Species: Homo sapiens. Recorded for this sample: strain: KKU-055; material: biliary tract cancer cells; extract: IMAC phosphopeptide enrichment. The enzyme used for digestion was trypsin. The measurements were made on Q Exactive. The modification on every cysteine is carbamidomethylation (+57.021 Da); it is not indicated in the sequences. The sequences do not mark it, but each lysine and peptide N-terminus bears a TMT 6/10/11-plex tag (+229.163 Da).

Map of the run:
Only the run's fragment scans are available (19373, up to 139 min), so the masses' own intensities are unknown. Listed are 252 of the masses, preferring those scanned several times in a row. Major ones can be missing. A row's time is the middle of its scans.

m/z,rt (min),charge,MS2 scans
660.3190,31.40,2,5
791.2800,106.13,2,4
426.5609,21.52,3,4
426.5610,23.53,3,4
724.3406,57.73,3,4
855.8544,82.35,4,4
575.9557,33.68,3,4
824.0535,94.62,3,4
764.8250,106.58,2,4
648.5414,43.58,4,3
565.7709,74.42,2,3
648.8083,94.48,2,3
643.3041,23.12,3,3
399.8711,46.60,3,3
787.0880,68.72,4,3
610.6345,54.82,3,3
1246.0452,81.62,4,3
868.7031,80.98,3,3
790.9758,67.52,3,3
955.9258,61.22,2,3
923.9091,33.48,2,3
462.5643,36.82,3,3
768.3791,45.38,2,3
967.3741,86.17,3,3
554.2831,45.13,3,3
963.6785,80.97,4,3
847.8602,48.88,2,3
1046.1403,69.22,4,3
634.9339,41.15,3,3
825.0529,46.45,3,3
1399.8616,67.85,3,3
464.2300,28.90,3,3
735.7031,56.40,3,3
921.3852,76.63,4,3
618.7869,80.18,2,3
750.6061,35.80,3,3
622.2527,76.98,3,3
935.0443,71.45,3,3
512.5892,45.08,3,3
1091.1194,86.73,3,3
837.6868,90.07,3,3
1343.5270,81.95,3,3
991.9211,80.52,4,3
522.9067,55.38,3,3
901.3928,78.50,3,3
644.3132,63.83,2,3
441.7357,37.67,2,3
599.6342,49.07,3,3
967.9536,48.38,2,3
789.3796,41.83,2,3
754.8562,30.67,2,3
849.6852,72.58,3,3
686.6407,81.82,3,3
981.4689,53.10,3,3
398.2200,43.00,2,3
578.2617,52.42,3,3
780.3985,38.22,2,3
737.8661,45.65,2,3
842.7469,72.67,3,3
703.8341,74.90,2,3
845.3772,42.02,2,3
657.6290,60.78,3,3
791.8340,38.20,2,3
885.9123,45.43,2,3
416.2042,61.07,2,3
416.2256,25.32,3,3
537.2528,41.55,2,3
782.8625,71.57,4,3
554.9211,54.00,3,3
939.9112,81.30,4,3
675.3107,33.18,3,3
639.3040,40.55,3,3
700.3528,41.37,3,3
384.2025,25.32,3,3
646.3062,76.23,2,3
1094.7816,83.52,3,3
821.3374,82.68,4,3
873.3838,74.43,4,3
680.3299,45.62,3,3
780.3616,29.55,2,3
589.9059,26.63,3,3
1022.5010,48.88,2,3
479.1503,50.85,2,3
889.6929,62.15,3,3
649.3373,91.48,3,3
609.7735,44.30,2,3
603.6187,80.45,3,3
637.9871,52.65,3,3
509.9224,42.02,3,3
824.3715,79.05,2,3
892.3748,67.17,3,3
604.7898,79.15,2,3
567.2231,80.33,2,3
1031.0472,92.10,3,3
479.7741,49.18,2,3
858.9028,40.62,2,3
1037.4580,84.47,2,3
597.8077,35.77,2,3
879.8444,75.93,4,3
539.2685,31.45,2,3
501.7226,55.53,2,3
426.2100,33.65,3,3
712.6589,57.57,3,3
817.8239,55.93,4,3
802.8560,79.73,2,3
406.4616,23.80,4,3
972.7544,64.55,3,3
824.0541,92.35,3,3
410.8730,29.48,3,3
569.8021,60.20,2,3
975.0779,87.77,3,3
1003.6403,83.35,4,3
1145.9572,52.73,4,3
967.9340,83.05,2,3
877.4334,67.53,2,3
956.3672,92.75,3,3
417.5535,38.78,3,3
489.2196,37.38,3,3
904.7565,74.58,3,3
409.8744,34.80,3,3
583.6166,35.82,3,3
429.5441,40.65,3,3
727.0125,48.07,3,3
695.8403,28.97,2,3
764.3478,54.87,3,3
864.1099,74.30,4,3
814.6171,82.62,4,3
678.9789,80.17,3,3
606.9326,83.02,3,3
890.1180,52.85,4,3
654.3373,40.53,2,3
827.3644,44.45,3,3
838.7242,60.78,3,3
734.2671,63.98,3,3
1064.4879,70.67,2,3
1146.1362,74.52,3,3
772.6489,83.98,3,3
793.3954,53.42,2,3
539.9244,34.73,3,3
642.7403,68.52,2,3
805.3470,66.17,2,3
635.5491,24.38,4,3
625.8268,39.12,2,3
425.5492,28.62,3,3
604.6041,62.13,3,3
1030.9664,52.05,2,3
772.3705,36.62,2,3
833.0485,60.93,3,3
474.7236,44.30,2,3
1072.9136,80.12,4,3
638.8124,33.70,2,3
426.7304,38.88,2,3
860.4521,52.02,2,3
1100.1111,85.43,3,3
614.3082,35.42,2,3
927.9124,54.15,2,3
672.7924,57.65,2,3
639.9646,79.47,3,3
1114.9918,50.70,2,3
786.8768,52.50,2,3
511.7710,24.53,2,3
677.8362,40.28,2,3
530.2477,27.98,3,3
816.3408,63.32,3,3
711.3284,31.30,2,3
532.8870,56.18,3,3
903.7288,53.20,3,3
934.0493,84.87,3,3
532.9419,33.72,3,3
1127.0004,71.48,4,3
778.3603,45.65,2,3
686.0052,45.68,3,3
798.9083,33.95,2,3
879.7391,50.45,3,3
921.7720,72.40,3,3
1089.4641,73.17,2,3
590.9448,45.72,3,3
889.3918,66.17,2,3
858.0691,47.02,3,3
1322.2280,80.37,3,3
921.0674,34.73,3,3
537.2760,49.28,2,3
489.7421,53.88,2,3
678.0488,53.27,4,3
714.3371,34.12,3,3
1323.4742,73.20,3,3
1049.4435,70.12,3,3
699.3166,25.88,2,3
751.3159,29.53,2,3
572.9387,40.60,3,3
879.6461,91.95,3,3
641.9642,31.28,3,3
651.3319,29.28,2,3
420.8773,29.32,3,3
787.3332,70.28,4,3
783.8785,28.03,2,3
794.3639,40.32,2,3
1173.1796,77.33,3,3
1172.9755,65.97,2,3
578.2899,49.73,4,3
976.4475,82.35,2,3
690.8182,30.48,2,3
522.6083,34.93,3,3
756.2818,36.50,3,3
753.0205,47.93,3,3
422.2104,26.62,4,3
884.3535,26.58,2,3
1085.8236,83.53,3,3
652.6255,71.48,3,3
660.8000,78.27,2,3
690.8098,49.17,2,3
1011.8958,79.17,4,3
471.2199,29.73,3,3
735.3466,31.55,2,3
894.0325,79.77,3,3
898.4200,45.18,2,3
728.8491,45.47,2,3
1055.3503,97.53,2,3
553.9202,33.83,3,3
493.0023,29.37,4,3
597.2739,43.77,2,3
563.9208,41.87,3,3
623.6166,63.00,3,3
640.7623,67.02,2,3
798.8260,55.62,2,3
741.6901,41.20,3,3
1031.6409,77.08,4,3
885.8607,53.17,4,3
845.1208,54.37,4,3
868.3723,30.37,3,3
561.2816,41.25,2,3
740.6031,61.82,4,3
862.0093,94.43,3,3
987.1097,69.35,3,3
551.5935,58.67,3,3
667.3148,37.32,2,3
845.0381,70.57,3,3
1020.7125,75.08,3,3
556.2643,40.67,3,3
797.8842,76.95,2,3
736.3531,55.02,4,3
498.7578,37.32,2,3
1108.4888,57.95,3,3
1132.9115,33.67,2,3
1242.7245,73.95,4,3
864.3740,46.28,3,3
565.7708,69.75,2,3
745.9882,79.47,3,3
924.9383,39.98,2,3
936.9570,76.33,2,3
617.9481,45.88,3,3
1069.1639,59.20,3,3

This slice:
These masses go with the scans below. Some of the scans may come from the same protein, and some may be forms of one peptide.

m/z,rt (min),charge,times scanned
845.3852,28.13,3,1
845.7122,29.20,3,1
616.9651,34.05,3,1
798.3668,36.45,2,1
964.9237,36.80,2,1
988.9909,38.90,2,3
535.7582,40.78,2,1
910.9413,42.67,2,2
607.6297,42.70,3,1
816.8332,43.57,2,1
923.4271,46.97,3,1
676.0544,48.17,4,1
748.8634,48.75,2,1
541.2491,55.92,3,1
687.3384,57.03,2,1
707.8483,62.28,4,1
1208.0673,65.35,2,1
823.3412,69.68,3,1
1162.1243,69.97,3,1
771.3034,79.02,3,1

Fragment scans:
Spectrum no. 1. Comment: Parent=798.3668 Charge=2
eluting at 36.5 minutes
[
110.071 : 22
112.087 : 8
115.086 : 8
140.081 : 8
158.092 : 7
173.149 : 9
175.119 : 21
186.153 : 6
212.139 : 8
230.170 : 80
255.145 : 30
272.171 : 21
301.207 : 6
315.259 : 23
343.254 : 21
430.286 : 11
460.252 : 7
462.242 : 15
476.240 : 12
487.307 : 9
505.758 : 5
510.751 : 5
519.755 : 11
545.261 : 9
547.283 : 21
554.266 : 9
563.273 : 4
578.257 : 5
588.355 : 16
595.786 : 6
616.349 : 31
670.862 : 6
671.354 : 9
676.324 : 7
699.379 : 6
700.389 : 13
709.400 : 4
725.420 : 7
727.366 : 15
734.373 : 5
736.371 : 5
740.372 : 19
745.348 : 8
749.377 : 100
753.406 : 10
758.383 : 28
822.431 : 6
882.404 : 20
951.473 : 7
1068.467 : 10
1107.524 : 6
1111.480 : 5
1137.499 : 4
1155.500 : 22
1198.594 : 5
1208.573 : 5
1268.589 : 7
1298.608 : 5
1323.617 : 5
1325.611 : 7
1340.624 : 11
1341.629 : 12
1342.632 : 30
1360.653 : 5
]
Peak assignments:
imm(H) 110.071
imm(R-NH3) 112.087
y1-NH3 158.092
y1 175.119
intact tag 230.170
y2-NH3 255.145
y2 272.171
a1 315.259
b1 343.254
b2 430.286
y4 460.252
b7-H3PO4 2+ 476.240
b3 487.307
b8-H3PO4 2+ 519.755
y5 547.283
b9-H3PO4 2+ 563.273
y11-H3PO4 2+ 578.257
a4 588.355
b4 616.349
y6 676.324
y7-H3PO4 745.348
prec-H3PO4 2+ 749.377
b5 753.406
b6-H3PO4 822.431
y8-H3PO4 882.404
b7-H3PO4 951.473
y10-H3PO4 1068.467
y11-H3PO4 1155.500
Likeliest peptide: LSGEHS(+79.97)ESSTPR (0.99)

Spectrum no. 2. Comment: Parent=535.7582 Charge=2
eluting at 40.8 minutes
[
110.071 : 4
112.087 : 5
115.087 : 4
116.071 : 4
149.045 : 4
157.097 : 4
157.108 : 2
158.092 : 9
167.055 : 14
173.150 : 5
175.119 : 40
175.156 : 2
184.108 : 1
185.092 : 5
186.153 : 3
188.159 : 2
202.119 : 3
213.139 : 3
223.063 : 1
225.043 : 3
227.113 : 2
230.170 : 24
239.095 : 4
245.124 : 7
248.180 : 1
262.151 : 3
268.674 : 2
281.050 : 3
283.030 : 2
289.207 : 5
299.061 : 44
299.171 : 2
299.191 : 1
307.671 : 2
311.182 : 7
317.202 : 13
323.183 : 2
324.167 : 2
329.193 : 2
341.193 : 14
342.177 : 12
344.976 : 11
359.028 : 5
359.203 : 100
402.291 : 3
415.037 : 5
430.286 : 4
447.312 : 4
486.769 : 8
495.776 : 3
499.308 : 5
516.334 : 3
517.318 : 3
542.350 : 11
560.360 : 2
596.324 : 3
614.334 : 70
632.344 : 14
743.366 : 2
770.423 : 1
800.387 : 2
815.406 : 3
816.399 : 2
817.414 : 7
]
Peak assignments:
imm(R-NH3) 112.087
int PS-CO 157.097
y1-H2O 157.108
y1-NH3 158.092
y1 175.119
int PS 185.092
intact tag 230.170
y2-NH3 245.124
y2 262.151
int S(+79.97)D 283.030
a1 289.207
b1 317.202
y3-H2O 341.193
y3-NH3 342.177
y3 359.203
a2 402.291
b2 430.286
prec-H3PO4 2+ 486.769
b3-H3PO4 499.308
b4-H3PO4 614.334
Likeliest peptide: SLS(+79.97)DPSR (0.99)

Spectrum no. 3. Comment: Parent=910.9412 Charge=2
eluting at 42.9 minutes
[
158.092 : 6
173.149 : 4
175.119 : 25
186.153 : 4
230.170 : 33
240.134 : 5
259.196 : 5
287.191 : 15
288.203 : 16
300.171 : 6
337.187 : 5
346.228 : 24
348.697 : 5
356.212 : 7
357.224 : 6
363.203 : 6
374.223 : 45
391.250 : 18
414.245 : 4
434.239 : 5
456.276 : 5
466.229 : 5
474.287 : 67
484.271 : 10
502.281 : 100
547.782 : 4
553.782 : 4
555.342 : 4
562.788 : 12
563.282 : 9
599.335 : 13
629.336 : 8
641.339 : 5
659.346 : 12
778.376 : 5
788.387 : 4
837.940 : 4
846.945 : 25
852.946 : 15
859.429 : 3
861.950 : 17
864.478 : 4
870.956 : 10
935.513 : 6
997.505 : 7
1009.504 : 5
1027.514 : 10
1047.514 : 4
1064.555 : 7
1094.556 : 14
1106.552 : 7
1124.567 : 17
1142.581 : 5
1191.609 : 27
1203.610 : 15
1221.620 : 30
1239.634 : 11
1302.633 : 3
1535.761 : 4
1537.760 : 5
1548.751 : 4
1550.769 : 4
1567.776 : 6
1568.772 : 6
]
Peak assignments:
y1-NH3 158.092
y1 175.119
intact tag 230.170
int PAA 240.134
a1 259.196
b1 287.191
y2 288.203
int PPAA 337.187
a2 346.228
b2-H2O 356.212
y3-H3PO4 357.224
int PPPA 363.203
b2 374.223
int PPPAA 434.239
int PPAAE 466.229
a3 474.287
b3-H2O 484.271
b3 502.281
y11-H3PO4 2+ 562.788
int PPPAAE 563.282
b4 599.335
y6-H3PO4 659.346
y7-H3PO4 788.387
y8-H3PO4 859.429
prec-H3PO4 2+ 861.950
b7 864.478
b8 935.513
y10-H3PO4 1027.514
b9 1064.555
y11-H3PO4 1124.567
y12-H3PO4 1221.620
Likeliest peptide: GSQPPPAAESQSS(+79.97)LR (0.90); alternatively GSQPPPAAESQS(+79.97)SLR (0.05)

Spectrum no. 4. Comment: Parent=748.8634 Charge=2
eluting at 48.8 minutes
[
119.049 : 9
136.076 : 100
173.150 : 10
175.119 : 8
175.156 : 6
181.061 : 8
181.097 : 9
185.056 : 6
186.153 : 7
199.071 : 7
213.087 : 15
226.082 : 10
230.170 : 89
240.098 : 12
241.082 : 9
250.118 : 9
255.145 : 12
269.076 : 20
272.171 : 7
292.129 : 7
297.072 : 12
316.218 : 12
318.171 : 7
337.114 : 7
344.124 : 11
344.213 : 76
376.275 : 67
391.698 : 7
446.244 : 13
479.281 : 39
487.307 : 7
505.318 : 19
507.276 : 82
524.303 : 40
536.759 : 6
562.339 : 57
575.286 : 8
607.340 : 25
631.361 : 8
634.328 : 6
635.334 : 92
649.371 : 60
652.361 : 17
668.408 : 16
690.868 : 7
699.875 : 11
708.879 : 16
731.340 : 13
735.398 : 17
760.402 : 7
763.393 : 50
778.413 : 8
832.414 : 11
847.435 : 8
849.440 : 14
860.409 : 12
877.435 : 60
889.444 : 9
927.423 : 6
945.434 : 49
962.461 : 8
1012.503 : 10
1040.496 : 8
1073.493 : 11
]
Peak assignments:
y1 175.119
intact tag 230.170
y2-NH3 255.145
y2 272.171
b2 446.244
b3 575.286
y6 668.408
prec-H3PO4 2+ 699.875
b5-H3PO4 731.340
Likeliest peptide: TDESS(+79.97)PVLSPR (0.55); alternatively TDES(+79.97)SPVLSPR (0.35)

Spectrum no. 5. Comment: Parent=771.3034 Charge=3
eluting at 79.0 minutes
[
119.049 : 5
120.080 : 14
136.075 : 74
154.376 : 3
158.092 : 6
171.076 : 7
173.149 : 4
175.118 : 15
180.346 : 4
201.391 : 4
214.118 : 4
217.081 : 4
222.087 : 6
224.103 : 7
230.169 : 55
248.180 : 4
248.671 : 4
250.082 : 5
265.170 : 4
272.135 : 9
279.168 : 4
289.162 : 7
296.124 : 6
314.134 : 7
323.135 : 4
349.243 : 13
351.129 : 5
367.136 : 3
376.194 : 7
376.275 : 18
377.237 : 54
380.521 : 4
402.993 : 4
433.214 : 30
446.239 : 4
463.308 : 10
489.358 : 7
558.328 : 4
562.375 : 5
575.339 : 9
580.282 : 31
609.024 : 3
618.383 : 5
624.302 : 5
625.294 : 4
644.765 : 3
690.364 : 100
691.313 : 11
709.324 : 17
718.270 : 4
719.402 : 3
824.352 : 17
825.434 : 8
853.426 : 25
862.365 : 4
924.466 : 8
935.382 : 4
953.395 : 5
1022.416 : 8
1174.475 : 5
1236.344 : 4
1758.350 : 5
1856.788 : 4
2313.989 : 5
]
Peak assignments:
imm(F) 120.080
imm(Y) 136.075
y1-NH3 158.092
y1 175.118
int TD 217.081
intact tag 230.169
y2-NH3 272.135
y2 289.162
int PTD-H2O 296.124
int PTD 314.134
a1 349.243
y3 376.194
b1 377.237
y4 433.214
b3 575.339
y5 580.282
b4 690.364
y6-H2O 691.313
y6 709.324
y7 824.352
a5 825.434
b5 853.426
b6 924.466
y8-H2O 935.382
y8 953.395
y9-H3PO4 1022.416
Likeliest peptide: FPTDYAS(+79.97)TS(+79.97)EDEFGSNR (0.60); alternatively FPTDYAST(+79.97)S(+79.97)EDEFGSNR (0.30); alternatively FPTDYAS(+79.97)T(+79.97)SEDEFGSNR (0.10)

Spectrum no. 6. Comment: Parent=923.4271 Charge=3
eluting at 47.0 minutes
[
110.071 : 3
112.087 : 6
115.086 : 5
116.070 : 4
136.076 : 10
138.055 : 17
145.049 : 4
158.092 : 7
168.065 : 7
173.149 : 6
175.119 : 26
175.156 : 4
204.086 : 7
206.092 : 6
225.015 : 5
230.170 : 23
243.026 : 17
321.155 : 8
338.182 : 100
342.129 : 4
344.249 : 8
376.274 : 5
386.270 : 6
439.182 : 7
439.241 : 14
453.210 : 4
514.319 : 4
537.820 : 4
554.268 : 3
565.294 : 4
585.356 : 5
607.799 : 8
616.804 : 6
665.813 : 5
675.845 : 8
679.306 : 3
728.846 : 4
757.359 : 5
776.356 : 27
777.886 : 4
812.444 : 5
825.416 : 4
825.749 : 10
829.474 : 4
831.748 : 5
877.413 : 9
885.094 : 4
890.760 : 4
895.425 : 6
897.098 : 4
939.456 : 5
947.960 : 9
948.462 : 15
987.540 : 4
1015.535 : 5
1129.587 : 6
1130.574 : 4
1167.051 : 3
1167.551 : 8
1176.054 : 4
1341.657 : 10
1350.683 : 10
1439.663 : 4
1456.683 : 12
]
Peak assignments:
imm(R-NH3) 112.087
imm(Y) 136.076
y1-NH3 158.092
y1 175.119
intact tag 230.170
y2-NH3 321.155
y2 338.182
int PED 342.129
b1 386.270
int PPED 439.182
y3 453.210
b8 2+ 565.294
y11-H3PO4 2+ 607.799
y5 679.306
b11 2+ 728.846
b12 2+ 757.359
y6 776.356
b5-NH3 812.444
b5 829.474
prec-H3PO4 3+ 890.760
b16-H3PO4 2+ 947.960
b16-H3PO4 2+ isotope 948.462
a7 987.540
b7 1015.535
b8 1129.587
b20-H3PO4 2+ 1167.051
b20-H3PO4 2+ isotope 1167.551
b10 1341.657
b11-NH3 1439.663
b11 1456.683
Likeliest peptide: RSVQEGENPDDGVRGS(+79.97)PPEDYR (0.90)

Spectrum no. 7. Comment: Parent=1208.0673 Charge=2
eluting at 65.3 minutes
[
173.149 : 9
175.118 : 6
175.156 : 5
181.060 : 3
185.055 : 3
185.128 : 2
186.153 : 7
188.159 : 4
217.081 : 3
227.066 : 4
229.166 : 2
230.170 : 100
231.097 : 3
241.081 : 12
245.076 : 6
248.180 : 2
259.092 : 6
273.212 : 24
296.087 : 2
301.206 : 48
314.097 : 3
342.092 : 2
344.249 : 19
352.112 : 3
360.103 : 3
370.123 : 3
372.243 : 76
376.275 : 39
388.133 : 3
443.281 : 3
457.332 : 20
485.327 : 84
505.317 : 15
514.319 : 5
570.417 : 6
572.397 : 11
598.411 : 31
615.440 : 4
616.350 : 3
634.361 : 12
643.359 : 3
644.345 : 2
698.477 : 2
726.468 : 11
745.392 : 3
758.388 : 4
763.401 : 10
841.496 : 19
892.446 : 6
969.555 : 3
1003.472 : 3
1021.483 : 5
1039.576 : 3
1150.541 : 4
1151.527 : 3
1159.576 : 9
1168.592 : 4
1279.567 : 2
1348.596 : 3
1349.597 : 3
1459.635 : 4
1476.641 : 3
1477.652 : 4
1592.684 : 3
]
Peak assignments:
int AL 185.128
intact tag 230.170
int EE-CO 231.097
int EE-H2O 241.081
int EE 259.092
a1 273.212
b1 301.206
a2 344.249
int EEE-H2O 370.123
b2 372.243
y1 376.275
int EEE 388.133
a3 457.332
b3 485.327
y2 505.317
a4 570.417
b4 598.411
y3-H2O 616.350
y3 634.361
a5 698.477
b5 726.468
y4-H2O 745.392
y4 763.401
b6 841.496
y5 892.446
b7 969.555
y6-H2O 1003.472
y6 1021.483
y8 1279.567
y9-H3PO4 1348.596
y9-H3PO4 isotope 1349.597
y10-H3PO4 1476.641
y10-H3PO4 isotope 1477.652
Likeliest peptide: AALIQDQS(+79.97)EEEEEEEK (0.99)

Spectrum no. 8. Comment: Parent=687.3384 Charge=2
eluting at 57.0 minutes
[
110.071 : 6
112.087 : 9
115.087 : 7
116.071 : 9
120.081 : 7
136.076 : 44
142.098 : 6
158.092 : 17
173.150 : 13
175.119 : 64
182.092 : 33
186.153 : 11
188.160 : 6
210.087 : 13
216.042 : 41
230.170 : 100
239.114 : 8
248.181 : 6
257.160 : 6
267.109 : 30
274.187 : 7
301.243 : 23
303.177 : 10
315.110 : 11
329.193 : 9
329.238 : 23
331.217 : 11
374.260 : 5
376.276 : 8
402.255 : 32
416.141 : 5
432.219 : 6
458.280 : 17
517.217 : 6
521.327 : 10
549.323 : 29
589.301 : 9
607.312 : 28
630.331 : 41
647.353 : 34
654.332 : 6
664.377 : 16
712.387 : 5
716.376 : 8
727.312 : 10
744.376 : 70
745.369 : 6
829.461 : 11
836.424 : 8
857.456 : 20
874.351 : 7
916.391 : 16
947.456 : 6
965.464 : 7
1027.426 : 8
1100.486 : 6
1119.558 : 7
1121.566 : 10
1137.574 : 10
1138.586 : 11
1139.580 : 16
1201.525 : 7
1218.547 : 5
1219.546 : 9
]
Peak assignments:
imm(R-NH3) 112.087
imm(Y) 136.076
y1-NH3 158.092
y1 175.119
imm(Y(ph)) 216.042
intact tag 230.170
y2-NH3 257.160
y2 274.187
a1 301.243
b1 329.238
int EGDN 416.141
b2 458.280
y3 517.217
b4 630.331
a5 716.376
y5-NH3 727.312
b5 744.376
a6 829.461
b6 857.456
y7 916.391
y8-H2O 1027.426
b7 1100.486
Likeliest peptide: VEGDNIY(+79.97)VR (0.99)

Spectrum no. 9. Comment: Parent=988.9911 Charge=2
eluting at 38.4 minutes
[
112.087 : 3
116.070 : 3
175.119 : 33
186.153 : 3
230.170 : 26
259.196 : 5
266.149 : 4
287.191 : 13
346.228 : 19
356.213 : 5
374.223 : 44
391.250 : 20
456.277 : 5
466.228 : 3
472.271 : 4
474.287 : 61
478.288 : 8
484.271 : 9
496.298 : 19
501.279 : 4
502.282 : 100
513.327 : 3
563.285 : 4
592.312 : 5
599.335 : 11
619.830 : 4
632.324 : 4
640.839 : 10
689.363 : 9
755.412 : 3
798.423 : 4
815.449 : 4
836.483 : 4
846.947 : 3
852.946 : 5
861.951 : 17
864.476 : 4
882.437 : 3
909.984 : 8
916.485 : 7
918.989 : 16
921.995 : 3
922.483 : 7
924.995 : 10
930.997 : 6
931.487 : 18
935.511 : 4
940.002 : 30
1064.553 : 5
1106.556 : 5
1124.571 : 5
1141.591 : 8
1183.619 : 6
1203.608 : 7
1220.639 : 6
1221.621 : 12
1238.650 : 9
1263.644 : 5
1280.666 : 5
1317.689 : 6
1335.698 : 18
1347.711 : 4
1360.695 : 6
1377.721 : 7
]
Against scan 3, this peptide measures about 156.10 Da heavier. The peaks in common include that scan's b1, b2, b3, b4, b7, b8, b9 and y1.
Peak assignments:
imm(R-NH3) 112.087
y1 175.119
intact tag 230.170
a1 259.196
int PPA 266.149
b1 287.191
a2 346.228
b2-H2O 356.213
b2 374.223
int PPAAE 466.228
a3 474.287
b3-H2O 484.271
b3 502.282
y4-H3PO4 513.327
int PPPAAE 563.285
y11-H3PO4 2+ 592.312
b4 599.335
y12-H3PO4 2+ 640.839
y13-H3PO4 2+ 689.363
y7-H3PO4 815.449
a7 836.483
b15-H3PO4 2+ 852.946
b7 864.476
b8 935.511
prec-H3PO4 2+ 940.002
b9 1064.553
y11-H3PO4 1183.619
y12-H3PO4 1280.666
y13-H3PO4 1377.721
Likeliest peptide: GSQPPPAAESQSS(+79.97)LRR (0.65); alternatively GSQPPPAAESQS(+79.97)SLRR (0.20); alternatively GSQPPPAAES(+79.97)QSSLRR (0.10)

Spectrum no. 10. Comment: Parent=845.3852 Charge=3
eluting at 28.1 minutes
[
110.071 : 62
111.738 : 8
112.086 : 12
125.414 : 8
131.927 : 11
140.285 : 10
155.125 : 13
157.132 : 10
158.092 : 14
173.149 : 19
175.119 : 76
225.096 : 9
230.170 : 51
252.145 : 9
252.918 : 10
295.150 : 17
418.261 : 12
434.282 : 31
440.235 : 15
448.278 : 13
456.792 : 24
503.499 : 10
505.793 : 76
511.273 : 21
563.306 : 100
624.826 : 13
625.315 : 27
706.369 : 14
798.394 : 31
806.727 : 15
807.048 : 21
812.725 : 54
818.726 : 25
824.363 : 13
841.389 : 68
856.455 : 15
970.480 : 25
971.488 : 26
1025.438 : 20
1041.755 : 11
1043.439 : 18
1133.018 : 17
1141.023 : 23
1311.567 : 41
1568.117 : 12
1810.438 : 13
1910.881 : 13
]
Peak assignments:
imm(H) 110.071
imm(R-NH3) 112.086
y1-NH3 158.092
y1 175.119
intact tag 230.170
y2-NH3 295.150
y4 440.235
b4 2+ 448.278
b5 2+ 505.793
y5 511.273
b6 2+ 563.306
y6 625.315
b9 2+ 706.369
b11-H3PO4 2+ 798.394
prec-H3PO4 3+ 812.725
y8-NH3 824.363
y8 841.389
y10-H3PO4 1025.438
y13-H3PO4 1311.567
Likeliest peptide: GNKHDDGTQS(+79.97)DSENAGAHR (0.70); alternatively GNKHDDGT(+79.97)QSDSENAGAHR (0.30)

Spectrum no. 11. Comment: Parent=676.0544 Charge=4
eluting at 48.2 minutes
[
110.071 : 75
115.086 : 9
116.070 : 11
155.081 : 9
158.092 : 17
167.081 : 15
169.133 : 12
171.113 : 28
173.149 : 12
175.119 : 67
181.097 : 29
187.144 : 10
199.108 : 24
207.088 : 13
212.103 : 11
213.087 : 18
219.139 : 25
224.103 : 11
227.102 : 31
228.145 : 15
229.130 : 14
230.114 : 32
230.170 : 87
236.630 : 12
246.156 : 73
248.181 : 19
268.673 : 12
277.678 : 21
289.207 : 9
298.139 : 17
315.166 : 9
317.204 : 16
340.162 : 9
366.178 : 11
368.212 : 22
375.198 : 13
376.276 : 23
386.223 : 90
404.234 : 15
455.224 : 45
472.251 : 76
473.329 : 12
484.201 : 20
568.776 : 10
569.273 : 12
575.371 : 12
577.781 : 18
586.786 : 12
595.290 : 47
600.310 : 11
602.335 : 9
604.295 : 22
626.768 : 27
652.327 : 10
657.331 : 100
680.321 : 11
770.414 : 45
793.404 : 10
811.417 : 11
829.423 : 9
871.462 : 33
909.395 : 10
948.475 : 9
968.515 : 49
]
Peak assignments:
imm(H) 110.071
int PG 155.081
y1-NH3 158.092
int LG 171.113
y1 175.119
int TP-H2O 181.097
int TP 199.108
int QT-H2O 212.103
int PE 227.102
y2-H2O 228.145
y2-NH3 229.130
int QT 230.114
intact tag 230.170
y4 2+ 236.630
y2 246.156
a1 289.207
int PEA 298.139
b1 317.204
y3 375.198
b2-H3PO4 386.223
y4-NH3 455.224
y4 472.251
b2 484.201
y5 600.310
b9-H3PO4 2+ 626.768
a4 652.327
y6 657.331
b4 680.321
y7 770.414
b6-H3PO4 811.417
y8 871.462
b6 909.395
b7-H3PO4 948.475
y9 968.515
Likeliest peptide: SS(+79.97)PVNN(+0.98)HHS(+79.97)PGQTPTLGQPEAR (0.55); alternatively SS(+79.97)PVN(+0.98)NHHS(+79.97)PGQTPTLGQPEAR (0.35)

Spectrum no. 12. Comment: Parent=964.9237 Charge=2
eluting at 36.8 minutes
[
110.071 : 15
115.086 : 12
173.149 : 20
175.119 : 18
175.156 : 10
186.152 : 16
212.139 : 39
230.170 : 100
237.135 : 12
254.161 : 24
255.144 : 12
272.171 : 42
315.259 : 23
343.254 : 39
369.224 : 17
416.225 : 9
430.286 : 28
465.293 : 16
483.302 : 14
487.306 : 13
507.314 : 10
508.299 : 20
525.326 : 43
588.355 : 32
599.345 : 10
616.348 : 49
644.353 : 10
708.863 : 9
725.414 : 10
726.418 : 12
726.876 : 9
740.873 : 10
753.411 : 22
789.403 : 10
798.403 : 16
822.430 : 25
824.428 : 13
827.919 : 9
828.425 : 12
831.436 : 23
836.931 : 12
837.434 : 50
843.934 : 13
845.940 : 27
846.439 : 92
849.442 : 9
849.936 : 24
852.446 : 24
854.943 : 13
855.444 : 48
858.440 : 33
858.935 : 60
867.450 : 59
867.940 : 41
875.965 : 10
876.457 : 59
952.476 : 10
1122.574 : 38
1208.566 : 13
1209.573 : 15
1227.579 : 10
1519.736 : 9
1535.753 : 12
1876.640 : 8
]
Peak assignments:
imm(H) 110.071
y1 175.119
intact tag 230.170
y2-H2O 254.161
y2-NH3 255.144
y2 272.171
a1 315.259
b1 343.254
b2 430.286
b3 487.306
y4-H2O 507.314
y4-NH3 508.299
y4 525.326
a4 588.355
b4 616.348
a5 725.414
b5 753.411
b6-H2O 822.430
Likeliest peptide: LSGEHSES(+79.97)ST(+79.97)PRPR (0.35); alternatively LSGEHS(+79.97)ESST(+79.97)PRPR (0.35); alternatively LSGEHSESS(+79.97)T(+79.97)PRPR (0.20)

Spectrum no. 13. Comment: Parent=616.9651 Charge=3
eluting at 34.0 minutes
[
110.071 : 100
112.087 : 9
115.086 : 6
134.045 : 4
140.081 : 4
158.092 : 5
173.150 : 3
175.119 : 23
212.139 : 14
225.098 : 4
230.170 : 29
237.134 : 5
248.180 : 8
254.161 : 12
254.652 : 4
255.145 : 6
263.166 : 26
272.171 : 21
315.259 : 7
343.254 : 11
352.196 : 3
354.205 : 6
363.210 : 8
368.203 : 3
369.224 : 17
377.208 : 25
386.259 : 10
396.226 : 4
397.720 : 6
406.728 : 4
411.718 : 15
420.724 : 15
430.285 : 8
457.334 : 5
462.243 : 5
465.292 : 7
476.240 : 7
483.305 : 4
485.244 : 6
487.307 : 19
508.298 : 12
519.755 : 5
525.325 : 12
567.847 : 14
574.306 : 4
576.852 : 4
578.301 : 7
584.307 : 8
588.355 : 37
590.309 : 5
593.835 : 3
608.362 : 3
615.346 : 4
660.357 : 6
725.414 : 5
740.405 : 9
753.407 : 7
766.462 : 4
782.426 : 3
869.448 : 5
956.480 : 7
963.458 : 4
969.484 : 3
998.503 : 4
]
Against scan 1, the neutral mass is about 253.15 Da heavier. Recurring here: scan 1's b1, b2, b3, b5, y1 and y2.
Peak assignments:
imm(H) 110.071
imm(R-NH3) 112.087
y1-NH3 158.092
y1 175.119
int HS 225.098
intact tag 230.170
y2-H2O 254.161
y4-NH3 2+ 254.652
y2-NH3 255.145
y4 2+ 263.166
y2 272.171
a1 315.259
b1 343.254
b5-H2O 2+ 368.203
b5 2+ 377.208
b6-H2O 2+ 411.718
b6 2+ 420.724
b2 430.285
b7-H2O 2+ 476.240
b7 2+ 485.244
b3 487.307
y4-NH3 508.298
b8-H2O 2+ 519.755
y4 525.325
prec-H3PO4 3+ 584.307
y5-H3PO4 608.362
a5 725.414
b5 753.407
y7-H3PO4 782.426
b7 969.484
y9-H3PO4 998.503
Likeliest peptide: LSGEHSESST(+79.97)PRPR (0.80); alternatively LSGEHSES(+79.97)STPRPR (0.15)

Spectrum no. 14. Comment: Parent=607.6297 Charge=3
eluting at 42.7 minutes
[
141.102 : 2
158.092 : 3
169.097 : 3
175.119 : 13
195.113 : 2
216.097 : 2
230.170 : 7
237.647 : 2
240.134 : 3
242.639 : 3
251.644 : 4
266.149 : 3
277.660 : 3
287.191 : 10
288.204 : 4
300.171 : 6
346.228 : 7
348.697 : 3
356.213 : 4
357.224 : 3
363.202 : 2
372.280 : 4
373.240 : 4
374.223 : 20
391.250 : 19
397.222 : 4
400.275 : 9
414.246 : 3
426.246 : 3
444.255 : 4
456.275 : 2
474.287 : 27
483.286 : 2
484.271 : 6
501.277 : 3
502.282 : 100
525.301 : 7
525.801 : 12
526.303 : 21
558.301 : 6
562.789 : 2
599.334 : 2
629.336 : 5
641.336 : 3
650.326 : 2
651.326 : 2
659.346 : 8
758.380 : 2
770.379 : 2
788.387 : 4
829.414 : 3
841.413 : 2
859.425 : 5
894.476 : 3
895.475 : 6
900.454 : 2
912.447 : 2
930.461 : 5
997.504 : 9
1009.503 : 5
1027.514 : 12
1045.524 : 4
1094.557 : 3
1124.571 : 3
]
Same neutral mass as scan 3, in a different charge state and at about the same time. The peaks in common include that scan's b1, b2, b3, b4, y1 and y2.
Peak assignments:
int PA-CO 141.102
y1-NH3 158.092
int PA 169.097
y1 175.119
int PP 195.113
int SQ 216.097
intact tag 230.170
int PAA 240.134
int PPA 266.149
b1 287.191
y2 288.204
a2 346.228
b2-H2O 356.213
y3-H3PO4 357.224
int PPPA 363.202
b2 374.223
y4-H3PO4 444.255
a3 474.287
b3-H2O 484.271
b3 502.282
y11-H3PO4 2+ 562.789
b4 599.334
y6-H3PO4 659.346
y7-H3PO4 788.387
y8-H3PO4 859.425
y9-H3PO4 930.461
y10-H3PO4 1027.514
y11-H3PO4 1124.571
Likeliest peptide: GSQPPPAAESQSS(+79.97)LR (0.70); alternatively GSQPPPAAESQS(+79.97)SLR (0.20); alternatively GSQPPPAAES(+79.97)QSSLR (0.05)

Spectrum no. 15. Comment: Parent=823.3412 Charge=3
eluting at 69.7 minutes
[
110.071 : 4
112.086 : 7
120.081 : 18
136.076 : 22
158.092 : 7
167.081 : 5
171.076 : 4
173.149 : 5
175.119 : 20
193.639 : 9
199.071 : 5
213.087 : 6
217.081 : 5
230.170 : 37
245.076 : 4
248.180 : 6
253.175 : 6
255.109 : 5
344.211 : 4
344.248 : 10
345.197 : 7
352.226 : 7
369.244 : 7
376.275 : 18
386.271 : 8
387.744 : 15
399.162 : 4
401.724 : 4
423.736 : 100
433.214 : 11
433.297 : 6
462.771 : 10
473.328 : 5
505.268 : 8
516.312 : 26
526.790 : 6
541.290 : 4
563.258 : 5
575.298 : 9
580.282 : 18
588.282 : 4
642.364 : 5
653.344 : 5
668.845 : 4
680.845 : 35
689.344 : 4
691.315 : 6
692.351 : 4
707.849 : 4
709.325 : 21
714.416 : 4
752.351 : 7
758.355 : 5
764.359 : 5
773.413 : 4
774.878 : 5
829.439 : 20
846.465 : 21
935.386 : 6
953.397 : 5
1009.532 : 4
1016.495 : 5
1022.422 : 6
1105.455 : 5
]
Peak assignments:
imm(R-NH3) 112.086
imm(F) 120.081
imm(Y) 136.076
y1-NH3 158.092
y1 175.119
b1 2+ 193.639
int TD-H2O 199.071
int TD 217.081
intact tag 230.170
int ED 245.076
b1 386.271
b5 2+ 423.736
y4 433.214
b6 2+ 505.268
b2-NH3 516.312
y5-NH3 563.258
b8-H3PO4 2+ 575.298
y5 580.282
y6-H2O 691.315
y6 709.325
b4-NH3 714.416
b5-NH3 829.439
b5 846.465
y8-H2O 935.386
y8 953.397
b6 1009.532
y9-H3PO4 1022.422
Likeliest peptide: RFPTDYAS(+79.97)TS(+79.97)EDEFGSNR (0.80); alternatively RFPTDYAS(+79.97)T(+79.97)SEDEFGSNR (0.10); alternatively RFPTDYAST(+79.97)S(+79.97)EDEFGSNR (0.05)

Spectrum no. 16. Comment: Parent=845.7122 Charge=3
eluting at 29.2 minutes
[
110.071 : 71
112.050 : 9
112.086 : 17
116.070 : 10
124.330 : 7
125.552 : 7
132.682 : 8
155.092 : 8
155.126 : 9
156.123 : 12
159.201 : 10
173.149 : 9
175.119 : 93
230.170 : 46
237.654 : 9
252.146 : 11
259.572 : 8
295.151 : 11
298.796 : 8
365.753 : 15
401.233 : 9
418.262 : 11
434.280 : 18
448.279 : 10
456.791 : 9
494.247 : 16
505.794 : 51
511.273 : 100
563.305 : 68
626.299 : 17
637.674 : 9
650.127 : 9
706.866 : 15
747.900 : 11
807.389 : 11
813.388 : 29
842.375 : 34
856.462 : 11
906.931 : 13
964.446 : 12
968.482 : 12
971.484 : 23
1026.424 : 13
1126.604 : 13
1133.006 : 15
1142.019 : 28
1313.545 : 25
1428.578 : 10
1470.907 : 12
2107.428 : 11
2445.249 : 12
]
Peak assignments:
imm(H) 110.071
imm(R-NH3) 112.086
y1 175.119
intact tag 230.170
y2-NH3 295.151
b2 401.233
b4 2+ 448.279
y5-NH3 494.247
b5 2+ 505.794
y5 511.273
b6 2+ 563.305
y6 626.299
y10-H3PO4 1026.424
Likeliest peptide: GNKHDDGTQSDS(+79.97)EN(+0.98)AGAHR (0.90)

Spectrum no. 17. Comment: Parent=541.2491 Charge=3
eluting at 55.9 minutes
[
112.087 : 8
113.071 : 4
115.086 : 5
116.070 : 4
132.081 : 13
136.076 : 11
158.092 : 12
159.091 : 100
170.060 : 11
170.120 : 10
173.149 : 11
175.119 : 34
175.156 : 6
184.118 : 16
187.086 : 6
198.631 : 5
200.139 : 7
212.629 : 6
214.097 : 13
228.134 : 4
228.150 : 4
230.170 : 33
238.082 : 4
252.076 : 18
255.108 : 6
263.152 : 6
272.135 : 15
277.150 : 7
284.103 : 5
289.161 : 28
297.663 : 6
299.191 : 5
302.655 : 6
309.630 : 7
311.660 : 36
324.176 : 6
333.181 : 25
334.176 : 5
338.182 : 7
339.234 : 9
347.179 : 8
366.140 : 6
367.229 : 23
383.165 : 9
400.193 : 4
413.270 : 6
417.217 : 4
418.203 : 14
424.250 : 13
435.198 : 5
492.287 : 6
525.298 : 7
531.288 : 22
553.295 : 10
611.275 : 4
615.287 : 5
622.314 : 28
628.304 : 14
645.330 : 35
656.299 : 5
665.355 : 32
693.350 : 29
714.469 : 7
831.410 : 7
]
Peak assignments:
imm(R-NH3) 112.087
y1-NH3 158.092
imm(W) 159.091
y1 175.119
b1 2+ 184.118
int NL-CO 200.139
b2 2+ 212.629
int NL 228.134
intact tag 230.170
y2-NH3 272.135
b3 2+ 277.150
y2 289.161
b4-H3PO4 2+ 311.660
a1 339.234
b5-H3PO4 2+ 347.179
b1 367.229
y3-H2O 400.193
y3 418.203
b2 424.250
a3 525.298
y4 531.288
b3 553.295
b4-H3PO4 622.314
y5-NH3 628.304
y5 645.330
b5-H3PO4 693.350
y6 831.410
Likeliest peptide: HGES(+79.97)AWNLENR (0.99)

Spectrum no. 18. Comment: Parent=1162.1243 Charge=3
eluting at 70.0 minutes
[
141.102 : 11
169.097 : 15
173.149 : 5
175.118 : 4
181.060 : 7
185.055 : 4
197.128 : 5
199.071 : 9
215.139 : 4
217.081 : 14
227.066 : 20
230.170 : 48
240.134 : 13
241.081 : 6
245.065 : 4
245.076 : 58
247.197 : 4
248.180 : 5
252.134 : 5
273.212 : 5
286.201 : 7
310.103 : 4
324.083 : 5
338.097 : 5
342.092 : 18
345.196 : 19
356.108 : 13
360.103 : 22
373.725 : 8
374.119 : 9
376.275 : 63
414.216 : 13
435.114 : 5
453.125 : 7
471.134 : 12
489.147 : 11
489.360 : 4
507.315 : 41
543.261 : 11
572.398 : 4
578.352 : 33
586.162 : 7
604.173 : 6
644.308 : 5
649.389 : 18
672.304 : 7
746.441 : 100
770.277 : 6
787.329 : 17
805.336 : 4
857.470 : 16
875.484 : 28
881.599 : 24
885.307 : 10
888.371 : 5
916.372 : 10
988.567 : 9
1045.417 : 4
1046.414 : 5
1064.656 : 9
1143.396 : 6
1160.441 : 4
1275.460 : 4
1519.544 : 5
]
Peak assignments: nothing assigned
Likeliest peptide: none found

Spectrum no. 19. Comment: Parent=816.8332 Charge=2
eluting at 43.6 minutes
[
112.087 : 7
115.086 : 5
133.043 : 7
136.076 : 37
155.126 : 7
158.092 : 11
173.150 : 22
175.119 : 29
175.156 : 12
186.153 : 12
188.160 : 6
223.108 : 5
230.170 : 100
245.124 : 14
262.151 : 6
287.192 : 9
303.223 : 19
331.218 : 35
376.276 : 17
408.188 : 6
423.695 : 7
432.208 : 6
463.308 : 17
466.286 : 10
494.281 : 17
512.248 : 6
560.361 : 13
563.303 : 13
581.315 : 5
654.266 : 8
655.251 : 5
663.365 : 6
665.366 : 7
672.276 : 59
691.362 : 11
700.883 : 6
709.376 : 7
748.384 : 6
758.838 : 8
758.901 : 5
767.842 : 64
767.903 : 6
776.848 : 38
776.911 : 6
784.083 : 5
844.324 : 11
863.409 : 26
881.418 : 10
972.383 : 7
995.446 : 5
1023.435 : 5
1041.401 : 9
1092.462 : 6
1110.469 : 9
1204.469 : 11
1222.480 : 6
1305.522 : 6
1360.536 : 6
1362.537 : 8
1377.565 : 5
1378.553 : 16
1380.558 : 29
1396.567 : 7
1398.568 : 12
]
Peak assignments:
imm(R-NH3) 112.087
imm(C(cam)) 133.043
imm(Y) 136.076
y1-NH3 158.092
y1 175.119
intact tag 230.170
y2-NH3 245.124
y2 262.151
a1 303.223
b1 331.218
y3-NH3 408.188
a2 466.286
b2 494.281
y4 512.248
b3-H3PO4 563.303
y5-H2O 654.266
y5-NH3 655.251
y5 672.276
b4-H3PO4 691.362
b5-H3PO4 748.384
prec-H3PO4 2+ 767.842
y7 844.324
b6-H3PO4 863.409
y8 972.383
b7-H3PO4 1023.435
y9-H3PO4 1041.401
b8-H3PO4 1110.469
y10-H3PO4 1204.469
Likeliest peptide: TYS(+79.97)QGDCSYSR (0.99)

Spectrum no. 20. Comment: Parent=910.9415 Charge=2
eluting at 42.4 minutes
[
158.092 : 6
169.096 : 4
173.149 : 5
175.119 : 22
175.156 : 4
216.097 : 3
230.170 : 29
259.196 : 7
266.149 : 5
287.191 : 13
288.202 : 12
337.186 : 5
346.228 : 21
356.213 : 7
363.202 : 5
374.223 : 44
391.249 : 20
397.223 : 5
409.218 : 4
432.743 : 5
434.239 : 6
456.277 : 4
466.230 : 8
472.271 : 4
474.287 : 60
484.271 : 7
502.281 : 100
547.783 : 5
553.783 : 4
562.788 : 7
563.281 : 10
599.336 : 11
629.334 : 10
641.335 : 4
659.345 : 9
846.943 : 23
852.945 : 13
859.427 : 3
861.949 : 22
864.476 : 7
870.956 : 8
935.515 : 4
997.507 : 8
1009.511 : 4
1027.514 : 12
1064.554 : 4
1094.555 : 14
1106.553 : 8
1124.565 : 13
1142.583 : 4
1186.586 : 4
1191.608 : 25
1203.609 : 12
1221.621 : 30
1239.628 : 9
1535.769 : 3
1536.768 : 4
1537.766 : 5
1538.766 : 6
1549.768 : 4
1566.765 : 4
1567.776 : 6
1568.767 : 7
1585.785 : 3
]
Peak assignments:
y1-NH3 158.092
int PA 169.096
y1 175.119
int SQ 216.097
intact tag 230.170
a1 259.196
int PPA 266.149
b1 287.191
y2 288.202
int PPAA 337.186
a2 346.228
b2-H2O 356.213
int PPPA 363.202
b2 374.223
int PPPAA 434.239
int PPAAE 466.230
a3 474.287
b3-H2O 484.271
b3 502.281
y11-H3PO4 2+ 562.788
int PPPAAE 563.281
b4 599.336
y6-H3PO4 659.345
y8-H3PO4 859.427
prec-H3PO4 2+ 861.949
b7 864.476
b8 935.515
y10-H3PO4 1027.514
b9 1064.554
y11-H3PO4 1124.565
y12-H3PO4 1221.621
Likeliest peptide: GSQPPPAAESQSS(+79.97)LR (0.45); alternatively GSQPPPAAES(+79.97)QSSLR (0.35); alternatively GSQPPPAAESQS(+79.97)SLR (0.20)

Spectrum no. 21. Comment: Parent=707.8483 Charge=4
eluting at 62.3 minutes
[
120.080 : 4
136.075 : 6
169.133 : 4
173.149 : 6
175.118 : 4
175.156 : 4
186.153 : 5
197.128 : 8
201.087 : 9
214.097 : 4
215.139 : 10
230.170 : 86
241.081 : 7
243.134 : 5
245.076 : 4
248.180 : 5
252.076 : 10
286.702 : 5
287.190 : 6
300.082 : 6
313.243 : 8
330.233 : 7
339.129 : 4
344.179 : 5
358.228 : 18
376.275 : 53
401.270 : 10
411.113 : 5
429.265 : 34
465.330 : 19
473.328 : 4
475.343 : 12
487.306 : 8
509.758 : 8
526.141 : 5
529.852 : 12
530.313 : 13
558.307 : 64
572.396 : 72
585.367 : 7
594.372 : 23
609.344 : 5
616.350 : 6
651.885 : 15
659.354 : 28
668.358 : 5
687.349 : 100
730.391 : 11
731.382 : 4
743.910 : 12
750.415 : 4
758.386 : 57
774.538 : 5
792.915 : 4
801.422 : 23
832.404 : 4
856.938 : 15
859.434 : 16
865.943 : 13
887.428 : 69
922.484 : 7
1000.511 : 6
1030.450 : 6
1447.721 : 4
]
Peak assignments:
int PV-CO 169.133
int PV 197.128
int AE 201.087
int EL-CO 215.139
intact tag 230.170
int EL 243.134
int ED 245.076
y3 2+ 286.702
b1 287.190
a2 330.233
b2 358.228
y1 376.275
a3 401.270
b3 429.265
y4 2+ 465.330
y2 475.343
int EK 487.306
y5 2+ 529.852
a4 530.313
b4 558.307
y3 572.396
y6-H2O 2+ 585.367
y6 2+ 594.372
int EEK 616.350
y7 2+ 651.885
a5 659.354
b5 687.349
a6 730.391
y9-H3PO4 2+ 743.910
b6 758.386
y10-H3PO4 2+ 801.422
a7 859.434
y11-H3PO4 2+ 865.943
b7 887.428
y12-H3PO4 2+ 922.484
b8 1000.511
Likeliest peptide: GAAEEAELEDS(+79.97)DDEEKPVK (0.99)

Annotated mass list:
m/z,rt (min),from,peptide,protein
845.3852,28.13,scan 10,GNKHDDGTQS(+79.97)DSENAGAHR (site uncertain),CEP170
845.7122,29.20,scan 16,GNKHDDGTQSDS(+79.97)EN(+0.98)AGAHR,CEP170
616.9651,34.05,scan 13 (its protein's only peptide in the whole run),LSGEHSESST(+79.97)PRPR (site uncertain),POGZ (rests on one peptide)
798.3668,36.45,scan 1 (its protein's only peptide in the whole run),LSGEHS(+79.97)ESSTPR,POGZ (rests on one peptide)
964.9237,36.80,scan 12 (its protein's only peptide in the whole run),LSGEHSES(+79.97)ST(+79.97)PRPR (site uncertain),POGZ (rests on one peptide)
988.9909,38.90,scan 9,GSQPPPAAESQSS(+79.97)LRR (site uncertain),EPB41L2
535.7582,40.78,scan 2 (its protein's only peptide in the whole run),SLS(+79.97)DPSR,ARHGEF17 (rests on one peptide)
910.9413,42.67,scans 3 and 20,GSQPPPAAESQSS(+79.97)LR (site uncertain),EPB41L2
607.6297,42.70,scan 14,GSQPPPAAESQSS(+79.97)LR (site uncertain),EPB41L2
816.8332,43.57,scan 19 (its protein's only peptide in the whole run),TYS(+79.97)QGDCSYSR,DNAJC30 (rests on one peptide)
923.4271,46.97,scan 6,RSVQEGENPDDGVRGS(+79.97)PPEDYR,RBM34
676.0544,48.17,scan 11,SS(+79.97)PVNN(+0.98)HHS(+79.97)PGQTPTLGQPEAR (uncertain),CEP170 (or a close relative)
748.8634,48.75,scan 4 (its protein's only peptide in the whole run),TDESS(+79.97)PVLSPR (site uncertain),POC5 (rests on one peptide)
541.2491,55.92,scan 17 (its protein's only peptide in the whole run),HGES(+79.97)AWNLENR,PGAM1 (rests on one peptide)
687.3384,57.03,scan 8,VEGDNIY(+79.97)VR,EPB41L2
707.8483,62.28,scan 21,GAAEEAELEDS(+79.97)DDEEKPVK,TFIP11
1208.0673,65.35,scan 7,AALIQDQS(+79.97)EEEEEEEK,ABCF1
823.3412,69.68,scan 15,RFPTDYAS(+79.97)TS(+79.97)EDEFGSNR (site uncertain),CEP170
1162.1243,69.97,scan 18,unlabelled,-
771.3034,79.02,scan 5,FPTDYAS(+79.97)TS(+79.97)EDEFGSNR (site uncertain),CEP170

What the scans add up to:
- Scans 1, 12 and 13: 2 peptides of Pogo transposable element with ZNF domain (POGZ, Q7Z3K3). These scans cover residues 1359-1372 of its 1410 residues.
- Scans 3, 8, 9, 14 and 20: 3 peptides of Band 4.1-like protein 2 (EPB41L2, O43491). These scans cover residues 46-61 and 617-625 of its 1005 residues.
- Scans 5, 10, 11, 15 and 16: 4 peptides of Centrosomal protein of 170 kDa (CEP170, Q5SW79). These scans cover residues 370-388, 1232-1249 and 1521-1542 of its 1584 residues. 1 of the peptides could also come from a close relative.